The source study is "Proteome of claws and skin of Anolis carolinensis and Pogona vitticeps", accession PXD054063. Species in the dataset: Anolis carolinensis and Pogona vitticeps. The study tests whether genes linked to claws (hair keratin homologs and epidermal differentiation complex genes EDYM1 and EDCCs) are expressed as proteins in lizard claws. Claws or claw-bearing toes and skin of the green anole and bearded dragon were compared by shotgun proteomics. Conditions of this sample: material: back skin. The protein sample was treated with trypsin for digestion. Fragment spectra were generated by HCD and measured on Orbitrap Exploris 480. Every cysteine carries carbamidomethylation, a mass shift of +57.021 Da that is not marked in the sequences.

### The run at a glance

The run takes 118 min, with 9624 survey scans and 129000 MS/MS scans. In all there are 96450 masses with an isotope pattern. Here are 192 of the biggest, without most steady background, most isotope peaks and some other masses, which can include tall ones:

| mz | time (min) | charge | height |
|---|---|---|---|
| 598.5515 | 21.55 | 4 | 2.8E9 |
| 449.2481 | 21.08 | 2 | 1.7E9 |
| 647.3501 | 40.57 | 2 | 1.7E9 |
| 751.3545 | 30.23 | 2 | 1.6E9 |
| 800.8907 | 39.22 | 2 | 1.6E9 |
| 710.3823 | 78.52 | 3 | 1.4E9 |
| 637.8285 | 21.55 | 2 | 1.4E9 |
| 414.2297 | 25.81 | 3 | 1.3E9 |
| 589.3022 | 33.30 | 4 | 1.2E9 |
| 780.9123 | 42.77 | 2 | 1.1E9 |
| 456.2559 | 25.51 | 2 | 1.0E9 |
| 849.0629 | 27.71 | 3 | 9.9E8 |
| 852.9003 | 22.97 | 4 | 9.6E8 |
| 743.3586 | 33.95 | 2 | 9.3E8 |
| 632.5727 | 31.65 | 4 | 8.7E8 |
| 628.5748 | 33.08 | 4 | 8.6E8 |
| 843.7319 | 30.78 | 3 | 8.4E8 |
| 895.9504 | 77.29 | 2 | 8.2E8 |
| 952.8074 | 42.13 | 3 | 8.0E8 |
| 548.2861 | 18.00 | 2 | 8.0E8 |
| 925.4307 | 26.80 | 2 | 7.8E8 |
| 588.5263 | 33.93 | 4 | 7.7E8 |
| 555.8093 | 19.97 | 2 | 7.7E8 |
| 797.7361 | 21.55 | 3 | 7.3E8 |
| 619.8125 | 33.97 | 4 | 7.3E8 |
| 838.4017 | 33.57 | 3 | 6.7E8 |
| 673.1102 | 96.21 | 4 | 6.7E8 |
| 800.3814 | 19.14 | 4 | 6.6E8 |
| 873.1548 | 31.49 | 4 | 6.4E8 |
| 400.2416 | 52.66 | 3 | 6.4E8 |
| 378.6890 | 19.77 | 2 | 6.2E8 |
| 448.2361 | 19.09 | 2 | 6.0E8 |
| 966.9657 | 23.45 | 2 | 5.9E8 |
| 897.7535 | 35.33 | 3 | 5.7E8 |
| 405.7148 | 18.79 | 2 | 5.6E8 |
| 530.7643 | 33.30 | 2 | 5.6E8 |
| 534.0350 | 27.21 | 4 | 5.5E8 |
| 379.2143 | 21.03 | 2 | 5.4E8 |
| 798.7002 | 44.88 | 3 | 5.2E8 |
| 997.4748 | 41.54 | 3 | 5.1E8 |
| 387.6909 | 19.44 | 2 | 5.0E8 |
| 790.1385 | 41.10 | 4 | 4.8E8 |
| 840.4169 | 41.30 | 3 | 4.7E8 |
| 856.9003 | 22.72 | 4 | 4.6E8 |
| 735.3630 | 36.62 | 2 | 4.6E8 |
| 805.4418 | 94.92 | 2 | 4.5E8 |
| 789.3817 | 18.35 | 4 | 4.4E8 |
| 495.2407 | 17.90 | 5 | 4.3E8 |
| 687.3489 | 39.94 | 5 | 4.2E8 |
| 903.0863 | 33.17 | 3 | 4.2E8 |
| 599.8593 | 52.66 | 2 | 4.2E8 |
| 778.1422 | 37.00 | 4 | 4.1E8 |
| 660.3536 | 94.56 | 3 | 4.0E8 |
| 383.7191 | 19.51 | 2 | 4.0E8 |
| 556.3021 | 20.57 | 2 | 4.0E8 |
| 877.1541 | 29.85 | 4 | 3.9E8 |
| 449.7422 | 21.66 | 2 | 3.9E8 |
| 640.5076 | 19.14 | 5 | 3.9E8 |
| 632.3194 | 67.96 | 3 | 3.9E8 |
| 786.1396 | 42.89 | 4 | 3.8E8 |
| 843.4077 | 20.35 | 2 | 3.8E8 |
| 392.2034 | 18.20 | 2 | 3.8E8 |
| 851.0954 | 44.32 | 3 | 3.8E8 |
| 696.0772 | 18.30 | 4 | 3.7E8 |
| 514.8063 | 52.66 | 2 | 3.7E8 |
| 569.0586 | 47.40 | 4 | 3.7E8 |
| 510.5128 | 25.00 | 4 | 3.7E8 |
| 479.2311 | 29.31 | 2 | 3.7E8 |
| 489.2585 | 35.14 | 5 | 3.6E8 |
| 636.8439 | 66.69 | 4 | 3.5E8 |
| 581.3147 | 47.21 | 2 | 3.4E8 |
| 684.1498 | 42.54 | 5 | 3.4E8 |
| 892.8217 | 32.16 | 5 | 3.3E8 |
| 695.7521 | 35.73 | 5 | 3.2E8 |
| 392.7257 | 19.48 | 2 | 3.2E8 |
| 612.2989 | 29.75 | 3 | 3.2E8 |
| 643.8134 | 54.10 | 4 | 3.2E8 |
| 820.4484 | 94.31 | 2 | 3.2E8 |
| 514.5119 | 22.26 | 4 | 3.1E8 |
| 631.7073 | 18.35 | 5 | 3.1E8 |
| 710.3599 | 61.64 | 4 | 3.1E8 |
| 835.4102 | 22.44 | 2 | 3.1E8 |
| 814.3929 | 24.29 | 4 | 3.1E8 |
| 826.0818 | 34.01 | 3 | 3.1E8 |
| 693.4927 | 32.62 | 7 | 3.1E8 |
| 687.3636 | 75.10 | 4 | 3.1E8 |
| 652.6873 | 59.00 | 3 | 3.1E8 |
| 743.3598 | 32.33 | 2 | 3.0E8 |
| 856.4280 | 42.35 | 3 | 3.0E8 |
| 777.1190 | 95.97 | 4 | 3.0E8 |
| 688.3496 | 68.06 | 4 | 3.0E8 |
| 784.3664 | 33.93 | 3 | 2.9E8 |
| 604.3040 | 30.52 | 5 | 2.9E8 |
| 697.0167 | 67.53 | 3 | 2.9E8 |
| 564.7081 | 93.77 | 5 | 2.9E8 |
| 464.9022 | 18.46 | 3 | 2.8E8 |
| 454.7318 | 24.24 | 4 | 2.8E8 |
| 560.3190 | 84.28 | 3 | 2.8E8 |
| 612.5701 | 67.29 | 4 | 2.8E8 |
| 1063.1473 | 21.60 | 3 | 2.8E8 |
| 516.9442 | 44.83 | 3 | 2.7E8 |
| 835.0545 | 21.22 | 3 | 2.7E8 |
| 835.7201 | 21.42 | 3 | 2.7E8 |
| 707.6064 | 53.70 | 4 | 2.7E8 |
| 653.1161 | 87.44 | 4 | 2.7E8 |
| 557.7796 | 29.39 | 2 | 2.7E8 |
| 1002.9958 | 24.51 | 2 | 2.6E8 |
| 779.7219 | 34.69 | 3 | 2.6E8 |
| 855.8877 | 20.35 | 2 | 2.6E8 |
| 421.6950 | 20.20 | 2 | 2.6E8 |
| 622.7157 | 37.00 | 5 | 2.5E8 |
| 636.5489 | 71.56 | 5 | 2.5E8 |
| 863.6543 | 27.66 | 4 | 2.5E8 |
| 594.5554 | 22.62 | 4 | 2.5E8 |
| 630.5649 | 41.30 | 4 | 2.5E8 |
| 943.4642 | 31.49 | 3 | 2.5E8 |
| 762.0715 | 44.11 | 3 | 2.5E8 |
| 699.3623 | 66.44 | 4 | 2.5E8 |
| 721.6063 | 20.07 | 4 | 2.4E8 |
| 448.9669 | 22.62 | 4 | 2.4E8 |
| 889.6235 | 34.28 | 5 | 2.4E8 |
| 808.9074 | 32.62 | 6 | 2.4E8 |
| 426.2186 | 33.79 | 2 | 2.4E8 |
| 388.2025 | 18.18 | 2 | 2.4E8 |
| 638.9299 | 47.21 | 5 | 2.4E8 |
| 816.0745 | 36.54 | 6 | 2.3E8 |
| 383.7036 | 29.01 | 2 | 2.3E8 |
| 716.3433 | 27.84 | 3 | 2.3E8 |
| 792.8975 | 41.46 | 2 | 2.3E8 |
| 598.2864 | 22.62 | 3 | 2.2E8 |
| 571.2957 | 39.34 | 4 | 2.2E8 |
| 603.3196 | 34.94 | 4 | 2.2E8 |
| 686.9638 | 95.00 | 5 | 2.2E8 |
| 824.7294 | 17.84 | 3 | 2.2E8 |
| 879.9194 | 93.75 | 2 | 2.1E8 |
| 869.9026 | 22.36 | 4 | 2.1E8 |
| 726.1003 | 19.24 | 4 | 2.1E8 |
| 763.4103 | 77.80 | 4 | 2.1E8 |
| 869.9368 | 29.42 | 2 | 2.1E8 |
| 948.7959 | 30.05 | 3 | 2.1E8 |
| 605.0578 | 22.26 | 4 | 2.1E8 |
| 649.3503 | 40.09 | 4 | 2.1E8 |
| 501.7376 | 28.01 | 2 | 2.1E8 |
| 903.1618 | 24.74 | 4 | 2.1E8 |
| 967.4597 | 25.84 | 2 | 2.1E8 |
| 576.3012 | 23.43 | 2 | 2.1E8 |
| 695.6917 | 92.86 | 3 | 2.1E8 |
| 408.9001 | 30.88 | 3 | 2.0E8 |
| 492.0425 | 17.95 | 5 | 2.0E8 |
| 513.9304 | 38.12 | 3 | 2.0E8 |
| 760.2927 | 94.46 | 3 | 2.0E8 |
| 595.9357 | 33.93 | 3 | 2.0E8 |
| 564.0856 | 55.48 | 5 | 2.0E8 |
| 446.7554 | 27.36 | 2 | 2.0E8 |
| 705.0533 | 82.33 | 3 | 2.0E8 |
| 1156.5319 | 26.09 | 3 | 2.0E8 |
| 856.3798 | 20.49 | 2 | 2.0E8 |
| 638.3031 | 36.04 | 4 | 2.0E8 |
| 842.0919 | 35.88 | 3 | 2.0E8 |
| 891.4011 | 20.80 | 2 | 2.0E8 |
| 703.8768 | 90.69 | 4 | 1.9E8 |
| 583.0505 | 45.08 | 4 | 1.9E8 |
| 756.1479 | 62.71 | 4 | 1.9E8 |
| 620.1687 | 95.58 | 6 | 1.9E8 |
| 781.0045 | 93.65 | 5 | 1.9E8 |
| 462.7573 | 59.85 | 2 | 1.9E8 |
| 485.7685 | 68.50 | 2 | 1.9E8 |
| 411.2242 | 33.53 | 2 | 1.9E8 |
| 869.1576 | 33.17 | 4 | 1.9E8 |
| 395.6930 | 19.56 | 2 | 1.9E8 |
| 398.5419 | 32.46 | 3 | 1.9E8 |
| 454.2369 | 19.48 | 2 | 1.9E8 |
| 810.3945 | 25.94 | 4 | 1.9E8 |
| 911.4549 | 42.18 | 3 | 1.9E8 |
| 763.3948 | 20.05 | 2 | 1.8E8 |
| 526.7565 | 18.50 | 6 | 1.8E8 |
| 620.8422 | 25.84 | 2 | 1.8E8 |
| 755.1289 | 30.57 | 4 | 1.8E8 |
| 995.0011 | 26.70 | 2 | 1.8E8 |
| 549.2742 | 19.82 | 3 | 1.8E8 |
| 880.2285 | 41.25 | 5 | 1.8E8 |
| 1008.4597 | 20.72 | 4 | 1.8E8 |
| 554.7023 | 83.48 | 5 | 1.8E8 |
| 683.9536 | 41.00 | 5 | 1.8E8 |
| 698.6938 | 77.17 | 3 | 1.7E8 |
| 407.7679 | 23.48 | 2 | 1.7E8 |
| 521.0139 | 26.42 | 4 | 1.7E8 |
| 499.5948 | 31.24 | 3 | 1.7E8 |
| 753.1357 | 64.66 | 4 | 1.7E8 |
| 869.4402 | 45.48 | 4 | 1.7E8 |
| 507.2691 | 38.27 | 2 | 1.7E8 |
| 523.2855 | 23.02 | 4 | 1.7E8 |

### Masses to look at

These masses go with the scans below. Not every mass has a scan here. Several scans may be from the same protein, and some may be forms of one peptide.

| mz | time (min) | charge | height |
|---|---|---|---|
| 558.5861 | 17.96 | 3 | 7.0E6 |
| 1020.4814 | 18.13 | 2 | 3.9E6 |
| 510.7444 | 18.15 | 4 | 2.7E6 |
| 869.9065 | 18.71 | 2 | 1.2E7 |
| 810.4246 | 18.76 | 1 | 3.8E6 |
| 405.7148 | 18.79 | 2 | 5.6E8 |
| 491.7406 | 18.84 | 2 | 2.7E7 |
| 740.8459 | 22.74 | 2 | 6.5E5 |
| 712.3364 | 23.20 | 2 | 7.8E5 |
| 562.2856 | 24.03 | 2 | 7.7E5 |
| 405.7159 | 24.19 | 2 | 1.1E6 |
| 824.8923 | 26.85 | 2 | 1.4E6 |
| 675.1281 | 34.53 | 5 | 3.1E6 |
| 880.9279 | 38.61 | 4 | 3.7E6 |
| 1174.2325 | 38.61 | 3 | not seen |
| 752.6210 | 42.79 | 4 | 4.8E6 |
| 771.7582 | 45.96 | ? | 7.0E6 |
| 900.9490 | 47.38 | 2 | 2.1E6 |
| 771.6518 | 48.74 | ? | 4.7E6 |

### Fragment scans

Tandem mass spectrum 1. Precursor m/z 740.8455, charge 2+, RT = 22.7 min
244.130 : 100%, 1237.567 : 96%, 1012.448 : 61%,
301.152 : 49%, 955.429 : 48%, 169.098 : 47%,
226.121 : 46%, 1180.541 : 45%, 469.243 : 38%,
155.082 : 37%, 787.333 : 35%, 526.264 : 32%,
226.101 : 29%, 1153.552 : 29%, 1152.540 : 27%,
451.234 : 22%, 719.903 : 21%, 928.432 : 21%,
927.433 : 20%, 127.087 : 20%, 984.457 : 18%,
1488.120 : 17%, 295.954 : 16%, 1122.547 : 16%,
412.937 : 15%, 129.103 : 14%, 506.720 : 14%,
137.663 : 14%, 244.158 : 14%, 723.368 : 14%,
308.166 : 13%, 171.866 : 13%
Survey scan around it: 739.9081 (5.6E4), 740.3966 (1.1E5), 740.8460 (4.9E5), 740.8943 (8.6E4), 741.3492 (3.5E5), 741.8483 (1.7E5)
Assigned peaks: 244.130 = y3; 301.152 = y4; 469.243 = y6; 526.264 = y7; 787.333 = b8; 955.429 = b10; 1012.448 = b11; 1180.541 = b13; 1237.567 = b14; 226.121 = y3-H2O; 927.433 = a10; 984.457 = a11; 1152.540 = a13; 127.087 = int. GP-CO; 155.082 = int. GP; 169.098 = int. PA; 451.234 = int. PAGPAG; 928.432 = a10 iso1; 1153.552 = a13 iso1
First choice: NGDRGETGPAGPAGPAG [very likely, 90%]
Protein: Collagen alpha-1(I) chain isoform X1 (COL1A1, A0A6J0TM70)

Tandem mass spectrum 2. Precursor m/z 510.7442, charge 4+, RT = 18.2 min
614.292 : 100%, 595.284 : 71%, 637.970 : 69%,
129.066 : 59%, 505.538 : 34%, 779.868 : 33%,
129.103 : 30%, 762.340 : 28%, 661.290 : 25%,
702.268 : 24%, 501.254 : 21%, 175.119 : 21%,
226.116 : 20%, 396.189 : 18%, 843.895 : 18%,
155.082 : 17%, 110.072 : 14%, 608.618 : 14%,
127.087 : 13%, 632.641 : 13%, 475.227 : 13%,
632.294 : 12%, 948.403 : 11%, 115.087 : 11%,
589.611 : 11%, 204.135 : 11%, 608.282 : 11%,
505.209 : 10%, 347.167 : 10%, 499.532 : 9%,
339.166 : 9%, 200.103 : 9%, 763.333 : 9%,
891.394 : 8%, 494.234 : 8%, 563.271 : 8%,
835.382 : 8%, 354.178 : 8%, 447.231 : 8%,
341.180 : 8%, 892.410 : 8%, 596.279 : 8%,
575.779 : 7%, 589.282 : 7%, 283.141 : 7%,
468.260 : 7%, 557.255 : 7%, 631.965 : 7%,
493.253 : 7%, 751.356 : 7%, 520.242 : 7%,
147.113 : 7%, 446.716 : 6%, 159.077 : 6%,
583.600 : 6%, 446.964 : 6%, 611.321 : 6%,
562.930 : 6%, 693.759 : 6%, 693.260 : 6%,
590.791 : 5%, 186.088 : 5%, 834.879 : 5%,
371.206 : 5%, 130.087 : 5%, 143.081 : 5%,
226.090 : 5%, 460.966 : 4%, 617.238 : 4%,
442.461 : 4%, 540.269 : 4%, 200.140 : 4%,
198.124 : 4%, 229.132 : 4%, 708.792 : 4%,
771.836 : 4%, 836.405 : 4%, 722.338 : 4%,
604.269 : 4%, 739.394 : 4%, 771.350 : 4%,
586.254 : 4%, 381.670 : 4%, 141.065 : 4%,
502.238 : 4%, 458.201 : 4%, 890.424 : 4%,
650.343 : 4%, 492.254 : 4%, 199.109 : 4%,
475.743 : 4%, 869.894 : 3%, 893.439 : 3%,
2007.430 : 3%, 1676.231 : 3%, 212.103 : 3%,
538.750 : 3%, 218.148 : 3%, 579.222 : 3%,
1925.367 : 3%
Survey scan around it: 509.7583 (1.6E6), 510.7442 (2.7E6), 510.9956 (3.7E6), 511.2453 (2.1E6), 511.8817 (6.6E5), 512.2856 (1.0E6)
Assigned peaks: 175.119 = y1; 347.167 = y3; 475.227 = y4; 604.269 = y5; 661.290 = y6; 762.340 = y7; 381.670 = y7²⁺; 948.403 = y9; 538.750 = y10²⁺; 751.356 = y14²⁺; 779.868 = y15²⁺; 520.242 = y15³⁺; 843.895 = y16²⁺; 562.930 = y16³⁺; 595.284 = y17³⁺; 614.292 = y18³⁺; 637.970 = y19³⁺; 129.066 = b2; 200.103 = b3; 354.178 = b5; 458.201 = y4-NH3; 586.254 = y5-H2O; 771.350 = y15-NH3²⁺; 835.382 = y16-NH3²⁺; 115.087 = int. AA-CO; 127.087 = int. GP-CO; 141.065 = int. TG-H2O; 143.081 = int. AA; 155.082 = int. GP; 159.077 = int. TG; 186.088 = int. QG; 283.141 = int. GPQ
First choice: GAAGPQGPRGDKGETGEQGDR [near certain, 99%]
Protein: Collagen alpha-1(I) chain isoform X1 (COL1A1, A0A6J0TM70)

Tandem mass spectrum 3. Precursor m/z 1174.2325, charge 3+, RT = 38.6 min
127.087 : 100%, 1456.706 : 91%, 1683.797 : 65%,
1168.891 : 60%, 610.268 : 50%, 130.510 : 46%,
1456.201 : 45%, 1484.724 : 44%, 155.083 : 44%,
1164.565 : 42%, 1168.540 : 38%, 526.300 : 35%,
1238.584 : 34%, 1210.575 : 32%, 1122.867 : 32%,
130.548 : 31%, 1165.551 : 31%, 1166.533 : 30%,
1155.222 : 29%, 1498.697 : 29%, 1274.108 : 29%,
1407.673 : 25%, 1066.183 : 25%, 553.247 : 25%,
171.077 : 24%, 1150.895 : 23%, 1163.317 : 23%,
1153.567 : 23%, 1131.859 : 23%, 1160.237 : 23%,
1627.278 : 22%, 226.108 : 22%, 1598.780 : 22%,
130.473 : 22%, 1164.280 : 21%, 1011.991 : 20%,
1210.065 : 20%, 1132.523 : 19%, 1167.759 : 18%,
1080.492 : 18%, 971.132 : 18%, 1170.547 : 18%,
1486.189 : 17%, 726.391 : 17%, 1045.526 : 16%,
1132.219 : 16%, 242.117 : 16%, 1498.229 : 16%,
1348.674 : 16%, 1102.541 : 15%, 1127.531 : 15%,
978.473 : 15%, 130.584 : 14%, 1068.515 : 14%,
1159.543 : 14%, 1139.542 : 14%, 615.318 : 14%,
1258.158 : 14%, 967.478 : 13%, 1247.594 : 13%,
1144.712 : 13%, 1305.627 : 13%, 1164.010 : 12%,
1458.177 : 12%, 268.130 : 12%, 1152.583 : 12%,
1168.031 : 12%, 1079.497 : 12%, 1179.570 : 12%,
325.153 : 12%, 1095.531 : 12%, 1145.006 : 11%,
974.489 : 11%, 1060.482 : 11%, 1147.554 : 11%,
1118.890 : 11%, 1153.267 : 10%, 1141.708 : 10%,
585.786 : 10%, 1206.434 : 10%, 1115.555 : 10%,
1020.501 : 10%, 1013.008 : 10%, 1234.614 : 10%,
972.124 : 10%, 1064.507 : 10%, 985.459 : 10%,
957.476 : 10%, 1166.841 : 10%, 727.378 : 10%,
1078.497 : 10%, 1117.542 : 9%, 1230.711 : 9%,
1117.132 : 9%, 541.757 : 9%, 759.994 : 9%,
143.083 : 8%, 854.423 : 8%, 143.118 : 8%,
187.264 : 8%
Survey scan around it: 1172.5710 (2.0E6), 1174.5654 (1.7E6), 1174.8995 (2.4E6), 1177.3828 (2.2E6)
Assigned peaks: 526.300 = y6; 1011.991 = y22²⁺; 1210.065 = y26²⁺; 1238.584 = y27²⁺; 1274.108 = y28²⁺; 1407.673 = y31²⁺; 1456.201 = y32²⁺; 1484.724 = y33²⁺; 1598.780 = y35²⁺; 1627.278 = y36²⁺; 1683.797 = y37²⁺; 1122.867 = y37³⁺; 1155.222 = y38³⁺; 155.083 = b2; 268.130 = b3; 325.153 = b4; 553.247 = b6; 610.268 = b7; 974.489 = b11; 1045.526 = b12; 1102.541 = b13; 1498.697 = b17; 967.478 = y21-H2O²⁺; 127.087 = a2; 1168.540 = parent-NH3³⁺; 242.117 = int. P(+15.99)GA; 1210.575 = y26²⁺ iso1; 1456.706 = y32²⁺ iso1
First choice: GPP(+15.99)GPMGPPGLAGPP(+15.99)GEAGREGSP(+15.99)GAEGAP(+15.99)GRDGPAGPK [long shot, 30%]; or GPP(+15.99)GPMGPPGLAGP(+15.99)PGEAGREGSP(+15.99)GAEGAP(+15.99)GRDGPAGPK [long shot, 5%]
The doubt is over which residue is modified.
Protein: Collagen alpha-1(I) chain isoform X1 (COL1A1, A0A6J0TM70), if the peptide is right

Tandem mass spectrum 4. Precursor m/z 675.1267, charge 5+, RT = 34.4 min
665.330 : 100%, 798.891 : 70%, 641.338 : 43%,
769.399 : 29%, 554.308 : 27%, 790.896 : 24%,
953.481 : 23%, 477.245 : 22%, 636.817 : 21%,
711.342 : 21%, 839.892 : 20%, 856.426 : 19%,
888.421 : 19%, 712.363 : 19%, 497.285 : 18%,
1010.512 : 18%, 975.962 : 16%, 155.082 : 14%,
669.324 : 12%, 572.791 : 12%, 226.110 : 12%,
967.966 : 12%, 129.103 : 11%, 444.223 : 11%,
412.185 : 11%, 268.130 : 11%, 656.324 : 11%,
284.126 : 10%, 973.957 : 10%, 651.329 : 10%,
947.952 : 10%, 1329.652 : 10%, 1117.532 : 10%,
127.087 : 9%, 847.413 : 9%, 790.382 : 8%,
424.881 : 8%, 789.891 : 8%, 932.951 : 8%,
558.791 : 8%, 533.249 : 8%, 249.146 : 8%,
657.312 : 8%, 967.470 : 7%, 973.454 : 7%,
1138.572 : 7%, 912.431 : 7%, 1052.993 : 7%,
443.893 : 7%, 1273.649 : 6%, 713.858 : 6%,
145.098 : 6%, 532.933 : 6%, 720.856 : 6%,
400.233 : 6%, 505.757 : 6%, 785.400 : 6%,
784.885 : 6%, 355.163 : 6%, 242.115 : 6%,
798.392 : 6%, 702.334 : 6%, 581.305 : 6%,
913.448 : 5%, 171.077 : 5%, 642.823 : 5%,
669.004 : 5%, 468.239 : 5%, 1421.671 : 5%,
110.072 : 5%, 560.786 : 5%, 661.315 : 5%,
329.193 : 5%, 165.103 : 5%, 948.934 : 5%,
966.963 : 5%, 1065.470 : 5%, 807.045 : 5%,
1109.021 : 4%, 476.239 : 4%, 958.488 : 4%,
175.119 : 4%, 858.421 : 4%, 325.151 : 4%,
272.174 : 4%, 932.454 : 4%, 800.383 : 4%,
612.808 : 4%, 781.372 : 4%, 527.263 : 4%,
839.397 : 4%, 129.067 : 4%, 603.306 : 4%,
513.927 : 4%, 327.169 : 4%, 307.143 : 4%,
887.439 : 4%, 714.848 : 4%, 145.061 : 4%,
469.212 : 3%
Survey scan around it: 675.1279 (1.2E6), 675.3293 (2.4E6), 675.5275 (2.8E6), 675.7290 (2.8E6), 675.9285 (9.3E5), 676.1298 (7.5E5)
Assigned peaks: 175.119 = y1; 272.174 = y2; 329.193 = y3; 165.103 = y3²⁺; 400.233 = y4; 497.285 = y5; 249.146 = y5²⁺; 554.308 = y6; 641.338 = y7; 712.363 = y8; 769.399 = y9; 856.426 = y10; 953.481 = y11; 477.245 = y11²⁺; 1010.512 = y12; 505.757 = y12²⁺; 1138.572 = y13; 1421.671 = y16; 711.342 = y16²⁺; 839.892 = y19²⁺; 888.421 = y20²⁺; 973.454 = y22²⁺; 887.439 = b8; 444.223 = b8²⁺; 572.791 = b11²⁺; 636.817 = b12²⁺; 424.881 = b12³⁺; 1329.652 = b13; 665.330 = b13²⁺; 443.893 = b13³⁺; 713.858 = b14²⁺; 476.239 = b14³⁺; 513.927 = b15³⁺; 798.891 = b16²⁺; 532.933 = b16³⁺; 847.413 = b17²⁺; 932.454 = b19²⁺; 975.962 = b20²⁺; 1052.993 = b22²⁺; 702.334 = b22³⁺; 1117.532 = b23²⁺; 807.045 = b25³⁺; 839.397 = b26³⁺; 468.239 = y11-H2O²⁺; 560.786 = y13-H2O²⁺; 656.324 = b13-H2O²⁺; 789.891 = b16-H2O²⁺; 790.382 = b16-NH3²⁺; 966.963 = b20-H2O²⁺; 967.470 = b20-NH3²⁺; 1109.021 = b23-NH3²⁺; 127.087 = int. GP-CO; 129.067 = int. GA; 145.061 = int. SG; 155.082 = int. GP; 171.077 = int. P(+15.99)G; 242.115 = int. GSP; 268.130 = int. GPP(+15.99); 284.126 = int. PGE; 325.151 = int. GPP(+15.99)G; 355.163 = int. PP(+15.99)GS; 412.185 = int. PGEQ; 110.072 = H immonium; 932.951 = b19²⁺ iso1; 967.966 = b20-NH3²⁺ iso1; 973.957 = y22²⁺ iso1
First choice: GM(+15.99)KGHRGFSGLQGPP(+15.99)GPP(+15.99)GSPGEQGPSGASGPAGPR [likely, 65%]; or GMKGH(+15.99)RGFSGLQGPP(+15.99)GPP(+15.99)GSPGEQGPSGASGPAGPR [long shot, 5%]
The doubt is over which residue is modified.
Protein: Collagen alpha-1(I) chain isoform X1 (COL1A1, A0A6J0TM70), if the peptide is right

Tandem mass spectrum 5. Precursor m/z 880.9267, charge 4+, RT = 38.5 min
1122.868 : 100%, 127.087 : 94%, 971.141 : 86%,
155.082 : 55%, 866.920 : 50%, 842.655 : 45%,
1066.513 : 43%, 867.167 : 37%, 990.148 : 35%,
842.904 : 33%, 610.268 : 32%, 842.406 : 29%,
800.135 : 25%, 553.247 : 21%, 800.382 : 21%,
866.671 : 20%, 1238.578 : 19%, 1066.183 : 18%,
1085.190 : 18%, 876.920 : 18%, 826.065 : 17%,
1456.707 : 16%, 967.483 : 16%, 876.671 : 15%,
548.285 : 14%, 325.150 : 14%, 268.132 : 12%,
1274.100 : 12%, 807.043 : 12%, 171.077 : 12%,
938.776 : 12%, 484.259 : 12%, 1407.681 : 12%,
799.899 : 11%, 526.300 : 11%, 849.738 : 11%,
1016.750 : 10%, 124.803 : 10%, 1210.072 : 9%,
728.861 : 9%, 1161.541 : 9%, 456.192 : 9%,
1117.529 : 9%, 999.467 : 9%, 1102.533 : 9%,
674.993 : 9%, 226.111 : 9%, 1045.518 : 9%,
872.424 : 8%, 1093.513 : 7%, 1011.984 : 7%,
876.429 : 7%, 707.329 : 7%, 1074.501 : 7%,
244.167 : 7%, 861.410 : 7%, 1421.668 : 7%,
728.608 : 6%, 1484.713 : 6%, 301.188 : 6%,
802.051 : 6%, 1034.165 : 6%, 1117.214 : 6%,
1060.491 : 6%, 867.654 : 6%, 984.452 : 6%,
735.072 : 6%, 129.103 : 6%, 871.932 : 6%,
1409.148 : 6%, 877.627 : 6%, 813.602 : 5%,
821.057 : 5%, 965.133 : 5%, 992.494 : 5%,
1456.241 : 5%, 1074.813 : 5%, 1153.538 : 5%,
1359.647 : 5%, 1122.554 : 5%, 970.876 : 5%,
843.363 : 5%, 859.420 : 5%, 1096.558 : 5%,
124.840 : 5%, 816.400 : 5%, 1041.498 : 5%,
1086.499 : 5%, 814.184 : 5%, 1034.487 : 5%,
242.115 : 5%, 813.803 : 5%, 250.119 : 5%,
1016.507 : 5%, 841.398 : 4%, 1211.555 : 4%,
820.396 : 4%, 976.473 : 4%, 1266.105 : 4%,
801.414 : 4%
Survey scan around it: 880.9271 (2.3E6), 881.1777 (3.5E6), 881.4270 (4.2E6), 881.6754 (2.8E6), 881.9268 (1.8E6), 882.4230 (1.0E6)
Assigned peaks: 244.167 = y2; 301.188 = y3; 526.300 = y6; 484.259 = y10²⁺; 548.285 = y12²⁺; 976.473 = y21²⁺; 1011.984 = y22²⁺; 674.993 = y22³⁺; 1161.541 = y25²⁺; 1210.072 = y26²⁺; 807.043 = y26³⁺; 1238.578 = y27²⁺; 826.065 = y27³⁺; 1274.100 = y28²⁺; 849.738 = y28³⁺; 1407.681 = y31²⁺; 938.776 = y31³⁺; 971.141 = y32³⁺; 1484.713 = y33²⁺; 990.148 = y33³⁺; 1066.183 = y35³⁺; 1085.190 = y36³⁺; 1122.868 = y37³⁺; 842.406 = y37⁴⁺; 866.671 = y38⁴⁺; 155.082 = b2; 268.132 = b3; 325.150 = b4; 553.247 = b6; 610.268 = b7; 707.329 = b8; 1045.518 = b12; 1102.533 = b13; 129.103 = y1-H2O; 250.119 = b3-H2O; 127.087 = a2; 876.429 = parent-H2O⁴⁺; 876.671 = parent-NH3⁴⁺; 171.077 = int. P(+15.99)G; 242.115 = int. P(+15.99)GA; 456.192 = int. P(+15.99)GPMG; 842.655 = y37⁴⁺ iso1; 842.904 = y37⁴⁺ iso2; 866.920 = y38⁴⁺ iso1; 867.167 = y38⁴⁺ iso2; 876.920 = parent-NH3⁴⁺ iso1; 1066.513 = y35³⁺ iso1
First choice: GPP(+15.99)GPMGPPGLAGPP(+15.99)GEAGREGSP(+15.99)GAEGAP(+15.99)GRDGPAGPK [long shot, 30%]
Protein: Collagen alpha-1(I) chain isoform X1 (COL1A1, A0A6J0TM70), if the peptide is right

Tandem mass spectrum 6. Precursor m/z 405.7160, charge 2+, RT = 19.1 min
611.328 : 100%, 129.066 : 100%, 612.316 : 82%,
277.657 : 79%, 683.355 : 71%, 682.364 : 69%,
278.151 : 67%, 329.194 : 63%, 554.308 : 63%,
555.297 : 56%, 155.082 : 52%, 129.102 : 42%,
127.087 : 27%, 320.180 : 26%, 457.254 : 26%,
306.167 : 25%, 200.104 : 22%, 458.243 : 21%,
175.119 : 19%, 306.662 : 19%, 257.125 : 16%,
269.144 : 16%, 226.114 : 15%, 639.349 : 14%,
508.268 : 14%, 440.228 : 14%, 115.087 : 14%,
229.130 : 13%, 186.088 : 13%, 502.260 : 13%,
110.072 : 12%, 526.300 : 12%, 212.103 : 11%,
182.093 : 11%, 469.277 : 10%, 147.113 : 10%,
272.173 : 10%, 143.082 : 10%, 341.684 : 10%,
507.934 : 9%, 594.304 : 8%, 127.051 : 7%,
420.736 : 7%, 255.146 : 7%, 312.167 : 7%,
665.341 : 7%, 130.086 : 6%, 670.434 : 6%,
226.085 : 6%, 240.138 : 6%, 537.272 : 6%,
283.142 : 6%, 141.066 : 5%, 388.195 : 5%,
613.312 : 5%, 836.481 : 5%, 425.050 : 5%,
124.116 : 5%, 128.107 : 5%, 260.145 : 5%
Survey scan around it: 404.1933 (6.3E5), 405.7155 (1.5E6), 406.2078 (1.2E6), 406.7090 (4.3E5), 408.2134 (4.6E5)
Relative to scan 2, the neutral mass is about 1229.53 Da lighter. Recurring here: that scan's b2, b3 and y1. Shifted by that mass, divided by the ion's charge: scan 2's y16²⁺ to 229.130 (y4²⁺ here).
Assigned peaks: 175.119 = y1; 272.173 = y2; 329.194 = y3; 457.254 = y4; 229.130 = y4²⁺; 554.308 = y5; 277.657 = y5²⁺; 611.328 = y6; 306.167 = y6²⁺; 682.364 = y7; 341.684 = y7²⁺; 129.066 = b2; 200.104 = b3; 257.125 = b4; 255.146 = y2-NH3; 312.167 = y3-NH3; 440.228 = y4-NH3; 269.144 = y5-NH3²⁺; 594.304 = y6-NH3; 665.341 = y7-NH3; 182.093 = b3-H2O; 115.087 = int. AA-CO; 127.087 = int. GP-CO; 143.082 = int. AA; 155.082 = int. GP; 186.088 = int. QG; 283.142 = int. GPQ
First choice: GAAGPQGPR [near certain, 99%]
Protein: Collagen alpha-1(I) chain isoform X1 (COL1A1, A0A6J0TM70)

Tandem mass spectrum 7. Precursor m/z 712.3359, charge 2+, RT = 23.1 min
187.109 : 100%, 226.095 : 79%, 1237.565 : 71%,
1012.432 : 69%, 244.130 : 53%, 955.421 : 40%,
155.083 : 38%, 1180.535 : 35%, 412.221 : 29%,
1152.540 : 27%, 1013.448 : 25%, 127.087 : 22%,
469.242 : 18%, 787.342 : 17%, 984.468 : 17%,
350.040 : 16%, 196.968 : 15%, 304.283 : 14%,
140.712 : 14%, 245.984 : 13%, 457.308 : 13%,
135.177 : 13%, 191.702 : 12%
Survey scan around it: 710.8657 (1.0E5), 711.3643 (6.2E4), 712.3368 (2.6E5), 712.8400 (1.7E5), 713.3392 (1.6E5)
Relative to scan 1, the neutral mass is about 57.02 Da lighter. Recurring here: scan 1's b8, b10, b11, b13 and b14. Shifted by that mass: scan 1's y3 to 187.109 (y2 here), y4 to 244.130 (y3 here), y6 to 412.221 (y5 here), y7 to 469.242 (y6 here).
Assigned peaks: 187.109 = y2; 244.130 = y3; 412.221 = y5; 469.242 = y6; 787.342 = b8; 955.421 = b10; 1012.432 = b11; 1180.535 = b13; 1237.565 = b14; 1152.540 = a13; 127.087 = int. GP-CO; 155.083 = int. GP
First choice: NGDRGETGPAGPAGPA [very likely, 90%]
Protein: Collagen alpha-1(I) chain isoform X1 (COL1A1, A0A6J0TM70)

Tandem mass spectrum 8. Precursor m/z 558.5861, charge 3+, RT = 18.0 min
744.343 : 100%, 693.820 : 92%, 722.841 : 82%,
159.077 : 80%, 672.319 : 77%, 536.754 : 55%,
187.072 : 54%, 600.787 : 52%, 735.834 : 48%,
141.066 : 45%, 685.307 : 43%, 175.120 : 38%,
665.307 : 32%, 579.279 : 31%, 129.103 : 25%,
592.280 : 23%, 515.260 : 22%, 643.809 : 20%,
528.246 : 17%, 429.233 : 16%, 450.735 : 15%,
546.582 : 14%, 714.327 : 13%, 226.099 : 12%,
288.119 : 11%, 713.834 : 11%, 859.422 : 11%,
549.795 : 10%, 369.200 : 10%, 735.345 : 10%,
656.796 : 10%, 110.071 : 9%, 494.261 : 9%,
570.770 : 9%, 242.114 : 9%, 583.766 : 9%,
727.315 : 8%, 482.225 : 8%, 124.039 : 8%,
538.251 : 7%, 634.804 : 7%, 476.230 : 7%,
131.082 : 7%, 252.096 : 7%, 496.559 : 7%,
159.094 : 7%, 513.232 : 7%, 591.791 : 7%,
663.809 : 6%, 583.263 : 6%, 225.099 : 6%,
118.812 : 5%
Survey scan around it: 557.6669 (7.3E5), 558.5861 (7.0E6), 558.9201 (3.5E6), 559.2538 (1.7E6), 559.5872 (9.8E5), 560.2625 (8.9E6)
Assigned peaks: 175.120 = y1; 369.200 = y3; 450.735 = y7²⁺; 536.754 = y9²⁺; 600.787 = y10²⁺; 665.307 = y11²⁺; 693.820 = y12²⁺; 187.072 = b2; 288.119 = b3; 528.246 = y9-NH3²⁺; 592.280 = y10-NH3²⁺; 656.796 = y11-NH3²⁺; 685.307 = y12-NH3²⁺; 735.345 = y13-H2O²⁺; 735.834 = y13-NH3²⁺; 159.077 = a2; 110.071 = H immonium
First choice: GETGEQGDRGM(+15.99)K(+43.01)GHR [very likely, 85%]
Protein: Collagen alpha-1(I) chain isoform X1 (COL1A1, A0A6J0TM70)

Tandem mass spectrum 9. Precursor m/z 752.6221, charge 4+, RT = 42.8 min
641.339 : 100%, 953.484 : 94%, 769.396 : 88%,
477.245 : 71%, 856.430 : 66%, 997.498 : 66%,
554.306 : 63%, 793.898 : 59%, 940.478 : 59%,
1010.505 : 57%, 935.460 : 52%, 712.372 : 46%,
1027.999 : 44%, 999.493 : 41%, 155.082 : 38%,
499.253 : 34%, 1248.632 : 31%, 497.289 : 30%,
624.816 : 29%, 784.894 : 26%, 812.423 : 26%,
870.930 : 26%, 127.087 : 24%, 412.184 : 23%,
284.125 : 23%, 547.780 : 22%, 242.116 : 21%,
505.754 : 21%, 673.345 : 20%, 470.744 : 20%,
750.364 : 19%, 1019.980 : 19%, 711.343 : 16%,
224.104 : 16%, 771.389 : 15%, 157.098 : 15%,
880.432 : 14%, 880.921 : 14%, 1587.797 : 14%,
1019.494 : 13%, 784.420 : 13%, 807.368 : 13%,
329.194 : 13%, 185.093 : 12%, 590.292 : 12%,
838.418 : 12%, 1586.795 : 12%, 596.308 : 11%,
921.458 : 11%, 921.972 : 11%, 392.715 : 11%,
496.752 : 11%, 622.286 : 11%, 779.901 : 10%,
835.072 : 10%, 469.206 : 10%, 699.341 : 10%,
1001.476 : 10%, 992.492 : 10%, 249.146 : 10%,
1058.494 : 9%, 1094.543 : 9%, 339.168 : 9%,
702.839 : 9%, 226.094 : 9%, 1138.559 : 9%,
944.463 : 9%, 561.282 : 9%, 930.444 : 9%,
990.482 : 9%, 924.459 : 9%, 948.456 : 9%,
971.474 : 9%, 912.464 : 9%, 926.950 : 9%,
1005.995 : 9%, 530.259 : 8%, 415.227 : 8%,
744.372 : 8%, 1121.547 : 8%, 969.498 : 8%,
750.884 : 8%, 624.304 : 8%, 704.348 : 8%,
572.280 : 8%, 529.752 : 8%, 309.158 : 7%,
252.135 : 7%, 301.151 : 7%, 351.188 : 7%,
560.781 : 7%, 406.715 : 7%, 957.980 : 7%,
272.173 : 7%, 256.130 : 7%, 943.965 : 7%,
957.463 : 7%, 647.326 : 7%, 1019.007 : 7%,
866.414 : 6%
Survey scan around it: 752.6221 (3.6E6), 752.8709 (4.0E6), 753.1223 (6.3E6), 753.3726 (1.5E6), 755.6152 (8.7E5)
Assigned peaks: 272.173 = y2; 329.194 = y3; 497.289 = y5; 249.146 = y5²⁺; 554.306 = y6; 641.339 = y7; 712.372 = y8; 769.396 = y9; 856.430 = y10; 953.484 = y11; 477.245 = y11²⁺; 1010.505 = y12; 505.754 = y12²⁺; 1138.559 = y13; 711.343 = y16²⁺; 880.432 = y20²⁺; 957.463 = y22²⁺; 1005.995 = y23²⁺; 351.188 = b3; 699.341 = b7; 812.423 = b8; 406.715 = b8²⁺; 940.478 = b9; 470.744 = b9²⁺; 997.498 = b10; 499.253 = b10²⁺; 1094.543 = b11; 547.780 = b11²⁺; 596.308 = b12²⁺; 1248.632 = b13; 624.816 = b13²⁺; 673.345 = b14²⁺; 1586.795 = b17; 793.898 = b17²⁺; 870.930 = b19²⁺; 935.460 = b20²⁺; 999.493 = b21²⁺; 1027.999 = b22²⁺; 838.418 = y10-H2O; 992.492 = y12-H2O; 496.752 = y12-H2O²⁺; 1121.547 = y13-NH3; 560.781 = y13-H2O²⁺; 702.839 = y16-NH3²⁺; 948.456 = y22-H2O²⁺; 624.304 = b6-H2O; 784.894 = b17-H2O²⁺; 926.950 = b20-NH3²⁺; 990.482 = b21-H2O²⁺; 1019.494 = b22-NH3²⁺; 784.420 = a8; 969.498 = a10; 127.087 = int. GP-CO; 155.082 = int. GP; 157.098 = int. SP-CO; 185.093 = int. SP; 224.104 = int. PGS-H2O; 242.116 = int. PGS; 252.135 = int. GPP; 284.125 = int. PGE; 309.158 = int. GPPG; 339.168 = int. PPGS; 412.184 = int. PGEQ; 469.206 = int. PGEQG; 561.282 = y13-H2O²⁺ iso1; 1587.797 = b17 iso1
First choice: GHRGFSGLQGPPGPPGSPGEQGPSGASGPAGPR [near certain, 99%]
Protein: Collagen alpha-1(I) chain isoform X1 (COL1A1, A0A6J0TM70)

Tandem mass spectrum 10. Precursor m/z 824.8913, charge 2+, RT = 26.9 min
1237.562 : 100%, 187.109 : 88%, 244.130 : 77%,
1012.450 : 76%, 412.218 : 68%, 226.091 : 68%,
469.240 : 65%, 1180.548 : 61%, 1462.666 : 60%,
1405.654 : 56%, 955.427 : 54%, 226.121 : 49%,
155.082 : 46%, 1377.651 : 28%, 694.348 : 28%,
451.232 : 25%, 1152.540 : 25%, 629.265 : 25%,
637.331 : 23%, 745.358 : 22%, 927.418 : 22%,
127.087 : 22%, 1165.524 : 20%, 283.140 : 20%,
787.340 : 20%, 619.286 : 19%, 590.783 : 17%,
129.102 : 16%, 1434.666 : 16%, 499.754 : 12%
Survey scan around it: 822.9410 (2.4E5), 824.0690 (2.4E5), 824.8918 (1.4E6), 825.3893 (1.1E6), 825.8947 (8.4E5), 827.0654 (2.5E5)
Relative to scan 1, the neutral mass is about 168.09 Da heavier. Shared peaks include scan 1's b8, b10, b11, b13 and b14. Shifted by that mass: that scan's y3 to 412.218 (y5 here), y4 to 469.240 (y6 here), y6 to 637.331 (y8 here), y7 to 694.348 (y9 here).
Assigned peaks: 187.109 = y2; 244.130 = y3; 412.218 = y5; 469.240 = y6; 637.331 = y8; 694.348 = y9; 629.265 = b6; 787.340 = b8; 955.427 = b10; 1012.450 = b11; 1180.548 = b13; 1237.562 = b14; 619.286 = b14²⁺; 1405.654 = b16; 1462.666 = b17; 226.121 = y3-H2O; 1152.540 = a13; 1377.651 = a16; 127.087 = int. GP-CO; 155.082 = int. GP; 283.140 = int. GPAG; 451.232 = int. PAGPAG
First choice: NGDRGETGPAGPAGPAGPA [very likely, 90%]
Protein: Collagen alpha-1(I) chain isoform X1 (COL1A1, A0A6J0TM70)

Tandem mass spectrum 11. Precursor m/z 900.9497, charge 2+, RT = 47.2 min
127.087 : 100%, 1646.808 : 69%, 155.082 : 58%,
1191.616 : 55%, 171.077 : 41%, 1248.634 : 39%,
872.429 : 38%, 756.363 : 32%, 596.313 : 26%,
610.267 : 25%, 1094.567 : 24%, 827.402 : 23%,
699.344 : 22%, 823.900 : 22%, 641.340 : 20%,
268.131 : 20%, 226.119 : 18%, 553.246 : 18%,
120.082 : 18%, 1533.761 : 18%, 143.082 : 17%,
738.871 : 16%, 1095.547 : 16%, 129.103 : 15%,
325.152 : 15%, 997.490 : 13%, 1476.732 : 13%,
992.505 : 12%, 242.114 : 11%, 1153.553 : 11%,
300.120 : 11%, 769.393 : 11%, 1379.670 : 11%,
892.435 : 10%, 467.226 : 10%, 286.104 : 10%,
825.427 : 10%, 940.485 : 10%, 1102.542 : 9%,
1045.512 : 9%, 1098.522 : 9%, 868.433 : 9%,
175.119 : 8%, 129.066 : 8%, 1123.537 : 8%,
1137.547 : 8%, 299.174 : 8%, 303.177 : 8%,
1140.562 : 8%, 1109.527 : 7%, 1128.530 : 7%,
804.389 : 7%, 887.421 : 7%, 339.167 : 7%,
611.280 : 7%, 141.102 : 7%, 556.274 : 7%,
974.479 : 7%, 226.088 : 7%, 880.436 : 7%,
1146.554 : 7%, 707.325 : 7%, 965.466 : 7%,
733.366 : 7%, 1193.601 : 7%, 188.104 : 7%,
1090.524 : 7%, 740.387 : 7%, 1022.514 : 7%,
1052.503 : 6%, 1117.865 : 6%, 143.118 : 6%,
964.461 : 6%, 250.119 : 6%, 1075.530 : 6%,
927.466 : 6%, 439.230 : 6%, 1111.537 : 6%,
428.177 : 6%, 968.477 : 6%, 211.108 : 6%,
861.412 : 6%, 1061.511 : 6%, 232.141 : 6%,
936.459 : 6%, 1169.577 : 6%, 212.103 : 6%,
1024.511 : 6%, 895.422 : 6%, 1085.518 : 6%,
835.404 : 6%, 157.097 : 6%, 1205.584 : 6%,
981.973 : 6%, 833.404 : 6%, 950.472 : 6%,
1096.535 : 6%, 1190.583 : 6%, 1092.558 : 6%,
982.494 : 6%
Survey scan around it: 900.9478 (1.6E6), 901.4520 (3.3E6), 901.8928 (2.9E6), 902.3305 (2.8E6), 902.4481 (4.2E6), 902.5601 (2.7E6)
Assigned peaks: 175.119 = y1; 232.141 = y2; 303.177 = y3; 699.344 = y7; 756.363 = y8; 827.402 = y9; 940.485 = y10; 1094.567 = y12; 1191.616 = y13; 596.313 = y13²⁺; 1248.634 = y14; 1379.670 = y15; 1476.732 = y16; 738.871 = y16²⁺; 1533.761 = y17; 1646.808 = y18; 823.900 = y18²⁺; 872.429 = y19²⁺; 155.082 = b2; 268.131 = b3; 325.152 = b4; 553.246 = b6; 610.267 = b7; 707.325 = b8; 974.479 = b11; 1045.512 = b12; 1102.542 = b13; 250.119 = b3-H2O; 127.087 = a2; 892.435 = parent-NH3²⁺; 129.066 = int. AG; 143.082 = int. P(+15.99)G-CO; 171.077 = int. P(+15.99)G; 211.108 = int. PP(+15.99); 226.119 = int. AGP; 299.174 = int. GLAG; 300.120 = int. P(+15.99)GE; 339.167 = int. AGPP(+15.99); 428.177 = int. P(+15.99)GEAG
First choice: GPP(+15.99)GPMGPPGLAGPP(+15.99)GEAGR [long shot, 35%]
Protein: Collagen alpha-1(I) chain isoform X1 (COL1A1, A0A6J0TM70), if the peptide is right

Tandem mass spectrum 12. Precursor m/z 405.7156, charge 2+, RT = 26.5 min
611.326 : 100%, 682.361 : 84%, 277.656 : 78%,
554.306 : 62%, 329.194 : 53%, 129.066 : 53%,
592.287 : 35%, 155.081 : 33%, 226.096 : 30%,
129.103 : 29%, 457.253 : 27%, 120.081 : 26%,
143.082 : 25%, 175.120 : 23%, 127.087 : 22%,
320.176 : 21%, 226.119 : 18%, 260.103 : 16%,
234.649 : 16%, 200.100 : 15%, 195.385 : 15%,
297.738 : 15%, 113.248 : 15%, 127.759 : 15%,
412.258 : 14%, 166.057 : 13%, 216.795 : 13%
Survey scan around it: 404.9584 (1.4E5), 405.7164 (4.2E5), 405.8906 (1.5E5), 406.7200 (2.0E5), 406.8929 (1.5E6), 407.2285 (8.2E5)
The same precursor as scan 6, but 7 min later. Shared peaks include scan 6's b3, y1, y3, y4, y5, y5²⁺, y6 and y7.
Assigned peaks: 175.120 = y1; 329.194 = y3; 457.253 = y4; 554.306 = y5; 277.656 = y5²⁺; 611.326 = y6; 682.361 = y7; 129.066 = b2; 200.100 = b3; 127.087 = int. GP-CO; 143.082 = int. AA; 155.081 = int. GP; 226.119 = int. PQ
First choice: GAAGPQGPR [near certain, 99%]
Protein: Collagen alpha-1(I) chain isoform X1 (COL1A1, A0A6J0TM70)

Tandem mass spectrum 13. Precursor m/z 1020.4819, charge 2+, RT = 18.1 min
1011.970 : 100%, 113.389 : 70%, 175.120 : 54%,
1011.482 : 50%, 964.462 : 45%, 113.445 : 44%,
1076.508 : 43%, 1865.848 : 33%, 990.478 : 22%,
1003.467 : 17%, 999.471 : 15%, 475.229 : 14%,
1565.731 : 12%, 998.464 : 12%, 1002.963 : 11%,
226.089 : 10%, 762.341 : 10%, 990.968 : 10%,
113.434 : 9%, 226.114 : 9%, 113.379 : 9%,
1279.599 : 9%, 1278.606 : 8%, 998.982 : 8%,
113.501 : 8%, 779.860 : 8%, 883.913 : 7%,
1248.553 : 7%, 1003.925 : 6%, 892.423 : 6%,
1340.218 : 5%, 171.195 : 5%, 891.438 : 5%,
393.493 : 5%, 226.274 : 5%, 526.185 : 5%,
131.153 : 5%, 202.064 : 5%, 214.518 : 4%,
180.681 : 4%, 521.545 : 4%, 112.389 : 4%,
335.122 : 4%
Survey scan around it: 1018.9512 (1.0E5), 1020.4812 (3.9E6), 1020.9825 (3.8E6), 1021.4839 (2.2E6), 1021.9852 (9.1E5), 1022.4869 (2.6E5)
The same neutral mass as scan 2, in a different charge state and at about the same time. Shared peaks include that scan's y1, y4, y7 and y15²⁺.
Assigned peaks: 175.120 = y1; 475.229 = y4; 762.341 = y7; 1076.508 = y10; 1248.553 = y12; 779.860 = y15²⁺; 892.423 = y17²⁺; 964.462 = b11; 1565.731 = b17; 1865.848 = b20; 883.913 = y17-NH3²⁺; 1011.482 = parent-H2O²⁺; 1011.970 = parent-NH3²⁺
First choice: GAAGPQGPRGDKGETGEQGDR [very likely, 90%]
Protein: Collagen alpha-1(I) chain isoform X1 (COL1A1, A0A6J0TM70)

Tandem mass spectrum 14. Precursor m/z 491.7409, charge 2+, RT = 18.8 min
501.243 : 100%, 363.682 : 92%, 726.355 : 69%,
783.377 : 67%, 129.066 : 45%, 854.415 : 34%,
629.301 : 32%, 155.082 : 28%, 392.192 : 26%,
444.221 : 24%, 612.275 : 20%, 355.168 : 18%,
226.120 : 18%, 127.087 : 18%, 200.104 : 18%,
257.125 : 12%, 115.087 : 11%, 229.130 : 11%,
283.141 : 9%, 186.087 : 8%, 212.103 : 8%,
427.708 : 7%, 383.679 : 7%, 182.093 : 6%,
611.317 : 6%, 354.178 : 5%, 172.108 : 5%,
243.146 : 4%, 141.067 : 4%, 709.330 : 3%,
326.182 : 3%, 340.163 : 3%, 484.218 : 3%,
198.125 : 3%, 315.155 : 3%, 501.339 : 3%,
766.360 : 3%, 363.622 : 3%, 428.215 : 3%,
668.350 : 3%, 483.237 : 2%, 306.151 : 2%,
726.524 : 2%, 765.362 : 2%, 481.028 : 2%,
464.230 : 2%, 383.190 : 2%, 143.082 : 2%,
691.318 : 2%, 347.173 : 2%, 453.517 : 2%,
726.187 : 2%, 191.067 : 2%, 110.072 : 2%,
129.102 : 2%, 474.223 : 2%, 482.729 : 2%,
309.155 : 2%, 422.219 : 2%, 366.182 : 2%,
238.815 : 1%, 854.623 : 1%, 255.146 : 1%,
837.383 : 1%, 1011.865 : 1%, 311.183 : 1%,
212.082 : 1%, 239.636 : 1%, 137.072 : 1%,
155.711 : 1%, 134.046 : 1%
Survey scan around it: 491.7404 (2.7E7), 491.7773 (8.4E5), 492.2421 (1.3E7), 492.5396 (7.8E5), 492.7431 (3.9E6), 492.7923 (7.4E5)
Against scan 6, the neutral mass is about 172.05 Da heavier. Recurring here: scan 6's b2, b3 and b4. Shifted by that mass, divided by the ion's charge: that scan's y1 to 347.173 (y3 here), y2 to 444.221 (y4 here), y3 to 501.243 (y5 here), y4 to 629.301 (y6 here), y4²⁺ to 315.155 (y6²⁺ here).
Assigned peaks: 134.046 = y1; 191.067 = y2; 347.173 = y3; 444.221 = y4; 501.243 = y5; 629.301 = y6; 315.155 = y6²⁺; 726.355 = y7; 363.682 = y7²⁺; 783.377 = y8; 392.192 = y8²⁺; 854.415 = y9; 427.708 = y9²⁺; 129.066 = b2; 200.104 = b3; 257.125 = b4; 354.178 = b5; 483.237 = y5-H2O; 484.218 = y5-NH3; 612.275 = y6-NH3; 306.151 = y6-H2O²⁺; 709.330 = y7-NH3; 355.168 = y7-NH3²⁺; 765.362 = y8-H2O; 383.190 = y8-H2O²⁺; 383.679 = y8-NH3²⁺; 837.383 = y9-NH3; 182.093 = b3-H2O; 464.230 = b6-H2O; 172.108 = a3; 229.130 = a4; 326.182 = a5; 115.087 = int. AA-CO; 127.087 = int. GP-CO; 143.082 = int. AA; 155.082 = int. GP; 186.087 = int. QG; 198.125 = int. PQ-CO; 226.120 = int. PQ; 283.141 = int. GPQ; 311.183 = int. GPR; 340.163 = int. GPQG
First choice: GAAGPQGPRGD [near certain, 99%]
Protein: Collagen alpha-1(I) chain isoform X1 (COL1A1, A0A6J0TM70)

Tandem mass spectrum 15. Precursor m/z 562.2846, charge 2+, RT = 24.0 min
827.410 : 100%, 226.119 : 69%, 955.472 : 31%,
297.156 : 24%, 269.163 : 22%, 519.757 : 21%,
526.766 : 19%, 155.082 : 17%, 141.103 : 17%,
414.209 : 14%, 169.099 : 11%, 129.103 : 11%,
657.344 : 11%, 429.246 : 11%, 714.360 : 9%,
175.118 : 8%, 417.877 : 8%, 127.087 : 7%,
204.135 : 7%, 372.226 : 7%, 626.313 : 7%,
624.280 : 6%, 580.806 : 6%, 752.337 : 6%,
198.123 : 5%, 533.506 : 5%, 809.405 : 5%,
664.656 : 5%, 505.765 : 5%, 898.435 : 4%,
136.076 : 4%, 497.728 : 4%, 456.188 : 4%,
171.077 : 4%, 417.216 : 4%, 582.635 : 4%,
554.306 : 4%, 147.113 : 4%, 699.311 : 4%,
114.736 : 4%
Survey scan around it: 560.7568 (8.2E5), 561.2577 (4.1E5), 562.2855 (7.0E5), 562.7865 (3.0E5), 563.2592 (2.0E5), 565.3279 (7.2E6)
Assigned peaks: 147.113 = y1; 204.135 = y2; 372.226 = y4; 429.246 = y5; 657.344 = y7; 714.360 = y8; 827.410 = y9; 414.209 = y9²⁺; 898.435 = y10; 955.472 = y11; 526.766 = y12²⁺; 169.099 = b2; 226.119 = b3; 297.156 = b4; 752.337 = b9; 129.103 = y1-H2O; 141.103 = a2; 198.123 = a3; 269.163 = a4; 127.087 = int. PG-CO; 155.082 = int. PG; 171.077 = int. P(+15.99)G
First choice: APGAP(+15.99)GPMGPAGK [near certain, 99%]
Protein: Collagen alpha-1(I) chain isoform X1 (COL1A1, A0A6J0TM70)

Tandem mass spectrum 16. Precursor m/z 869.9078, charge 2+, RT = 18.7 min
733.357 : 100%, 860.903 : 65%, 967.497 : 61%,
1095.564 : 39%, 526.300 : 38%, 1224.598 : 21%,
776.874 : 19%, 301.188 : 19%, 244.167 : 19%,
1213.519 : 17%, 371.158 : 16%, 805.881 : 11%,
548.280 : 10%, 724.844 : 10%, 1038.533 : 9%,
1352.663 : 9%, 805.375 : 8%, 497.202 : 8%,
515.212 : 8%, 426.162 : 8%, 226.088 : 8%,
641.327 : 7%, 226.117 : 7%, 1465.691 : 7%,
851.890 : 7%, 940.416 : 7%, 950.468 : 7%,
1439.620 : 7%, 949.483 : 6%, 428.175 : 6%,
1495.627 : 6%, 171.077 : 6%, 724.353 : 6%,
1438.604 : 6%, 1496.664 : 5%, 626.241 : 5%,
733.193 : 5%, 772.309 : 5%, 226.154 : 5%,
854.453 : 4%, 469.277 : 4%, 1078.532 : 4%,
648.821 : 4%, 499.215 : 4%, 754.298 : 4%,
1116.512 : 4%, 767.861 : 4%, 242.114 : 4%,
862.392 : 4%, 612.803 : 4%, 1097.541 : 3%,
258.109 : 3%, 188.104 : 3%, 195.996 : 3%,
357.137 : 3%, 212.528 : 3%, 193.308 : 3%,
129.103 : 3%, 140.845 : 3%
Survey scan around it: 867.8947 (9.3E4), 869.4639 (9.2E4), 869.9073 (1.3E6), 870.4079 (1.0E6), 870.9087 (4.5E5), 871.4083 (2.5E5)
Assigned peaks: 244.167 = y2; 301.188 = y3; 469.277 = y5; 526.300 = y6; 641.327 = y7; 854.453 = y9; 967.497 = y10; 1038.533 = y11; 1095.564 = y12; 548.280 = y12²⁺; 1224.598 = y13; 612.803 = y13²⁺; 1352.663 = y15; 1465.691 = y16; 733.357 = y16²⁺; 776.874 = y17²⁺; 805.375 = y18²⁺; 515.212 = b6; 772.309 = b9; 1213.519 = b13; 1438.604 = b16; 1495.627 = b17; 129.103 = y1-H2O; 226.154 = y2-H2O; 949.483 = y10-H2O; 950.468 = y10-NH3; 1078.532 = y12-NH3; 724.353 = y16-H2O²⁺; 724.844 = y16-NH3²⁺; 767.861 = y17-H2O²⁺; 426.162 = b5-H2O; 497.202 = b6-H2O; 626.241 = b7-H2O; 754.298 = b9-H2O; 860.903 = parent-H2O²⁺; 171.077 = int. P(+15.99)G; 226.117 = int. GPA; 242.114 = int. P(+15.99)GA; 258.109 = int. GSP(+15.99); 371.158 = int. P(+15.99)GAE; 499.215 = int. P(+15.99)GAEGA; 805.881 = y18²⁺ iso1
First choice: EGSP(+15.99)GAEGAP(+15.99)GRDGPAGPK [likely, 75%]
Protein: Collagen alpha-1(I) chain isoform X1 (COL1A1, A0A6J0TM70), if the peptide is right

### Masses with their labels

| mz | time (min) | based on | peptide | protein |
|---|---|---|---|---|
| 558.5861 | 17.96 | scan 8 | GETGEQGDRGM(+15.99)K(+43.01)GHR | COL1A1 |
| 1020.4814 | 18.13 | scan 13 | GAAGPQGPRGDKGETGEQGDR | COL1A1 |
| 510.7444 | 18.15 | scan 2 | GAAGPQGPRGDKGETGEQGDR | COL1A1 |
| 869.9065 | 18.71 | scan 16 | EGSP(+15.99)GAEGAP(+15.99)GRDGPAGPK (uncertain) | COL1A1, if the peptide is right |
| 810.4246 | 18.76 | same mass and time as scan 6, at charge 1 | GAAGPQGPR | COL1A1 |
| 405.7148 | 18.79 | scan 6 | GAAGPQGPR | COL1A1 |
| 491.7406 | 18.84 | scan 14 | GAAGPQGPRGD | COL1A1 |
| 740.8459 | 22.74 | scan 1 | NGDRGETGPAGPAGPAG | COL1A1 |
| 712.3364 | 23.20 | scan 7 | NGDRGETGPAGPAGPA | COL1A1 |
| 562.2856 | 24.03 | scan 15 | APGAP(+15.99)GPMGPAGK | COL1A1 |
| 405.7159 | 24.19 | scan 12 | GAAGPQGPR | COL1A1 |
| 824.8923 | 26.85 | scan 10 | NGDRGETGPAGPAGPAGPA | COL1A1 |
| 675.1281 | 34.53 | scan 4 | GM(+15.99)KGHRGFSGLQGPP(+15.99)GPP(+15.99)GSPGEQGPSGASGPAGPR (uncertain) | COL1A1, if the peptide is right |
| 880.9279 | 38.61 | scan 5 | GPP(+15.99)GPMGPPGLAGPP(+15.99)GEAGREGSP(+15.99)GAEGAP(+15.99)GRDGPAGPK (only a guess) | COL1A1, if the peptide is right |
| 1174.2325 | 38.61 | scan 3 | GPP(+15.99)GPMGPPGLAGPP(+15.99)GEAGREGSP(+15.99)GAEGAP(+15.99)GRDGPAGPK (only a guess) | COL1A1, if the peptide is right |
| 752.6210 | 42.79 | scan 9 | GHRGFSGLQGPPGPPGSPGEQGPSGASGPAGPR | COL1A1 |
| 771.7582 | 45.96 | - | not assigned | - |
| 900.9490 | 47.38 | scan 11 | GPP(+15.99)GPMGPPGLAGPP(+15.99)GEAGR (only a guess) | COL1A1, if the peptide is right |
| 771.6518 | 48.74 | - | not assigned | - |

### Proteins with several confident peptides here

- Scans 1, 2, 6, 7, 8, 9, 10, 12, 13, 14 and 15: 9 peptides of Collagen alpha-1(I) chain isoform X1 (COL1A1, A0A6J0TM70). These scans cover residues 1040-1071 and 1075-1131 of its 1453 residues. Scans 3, 4, 5, 11 and 16 may belong here too.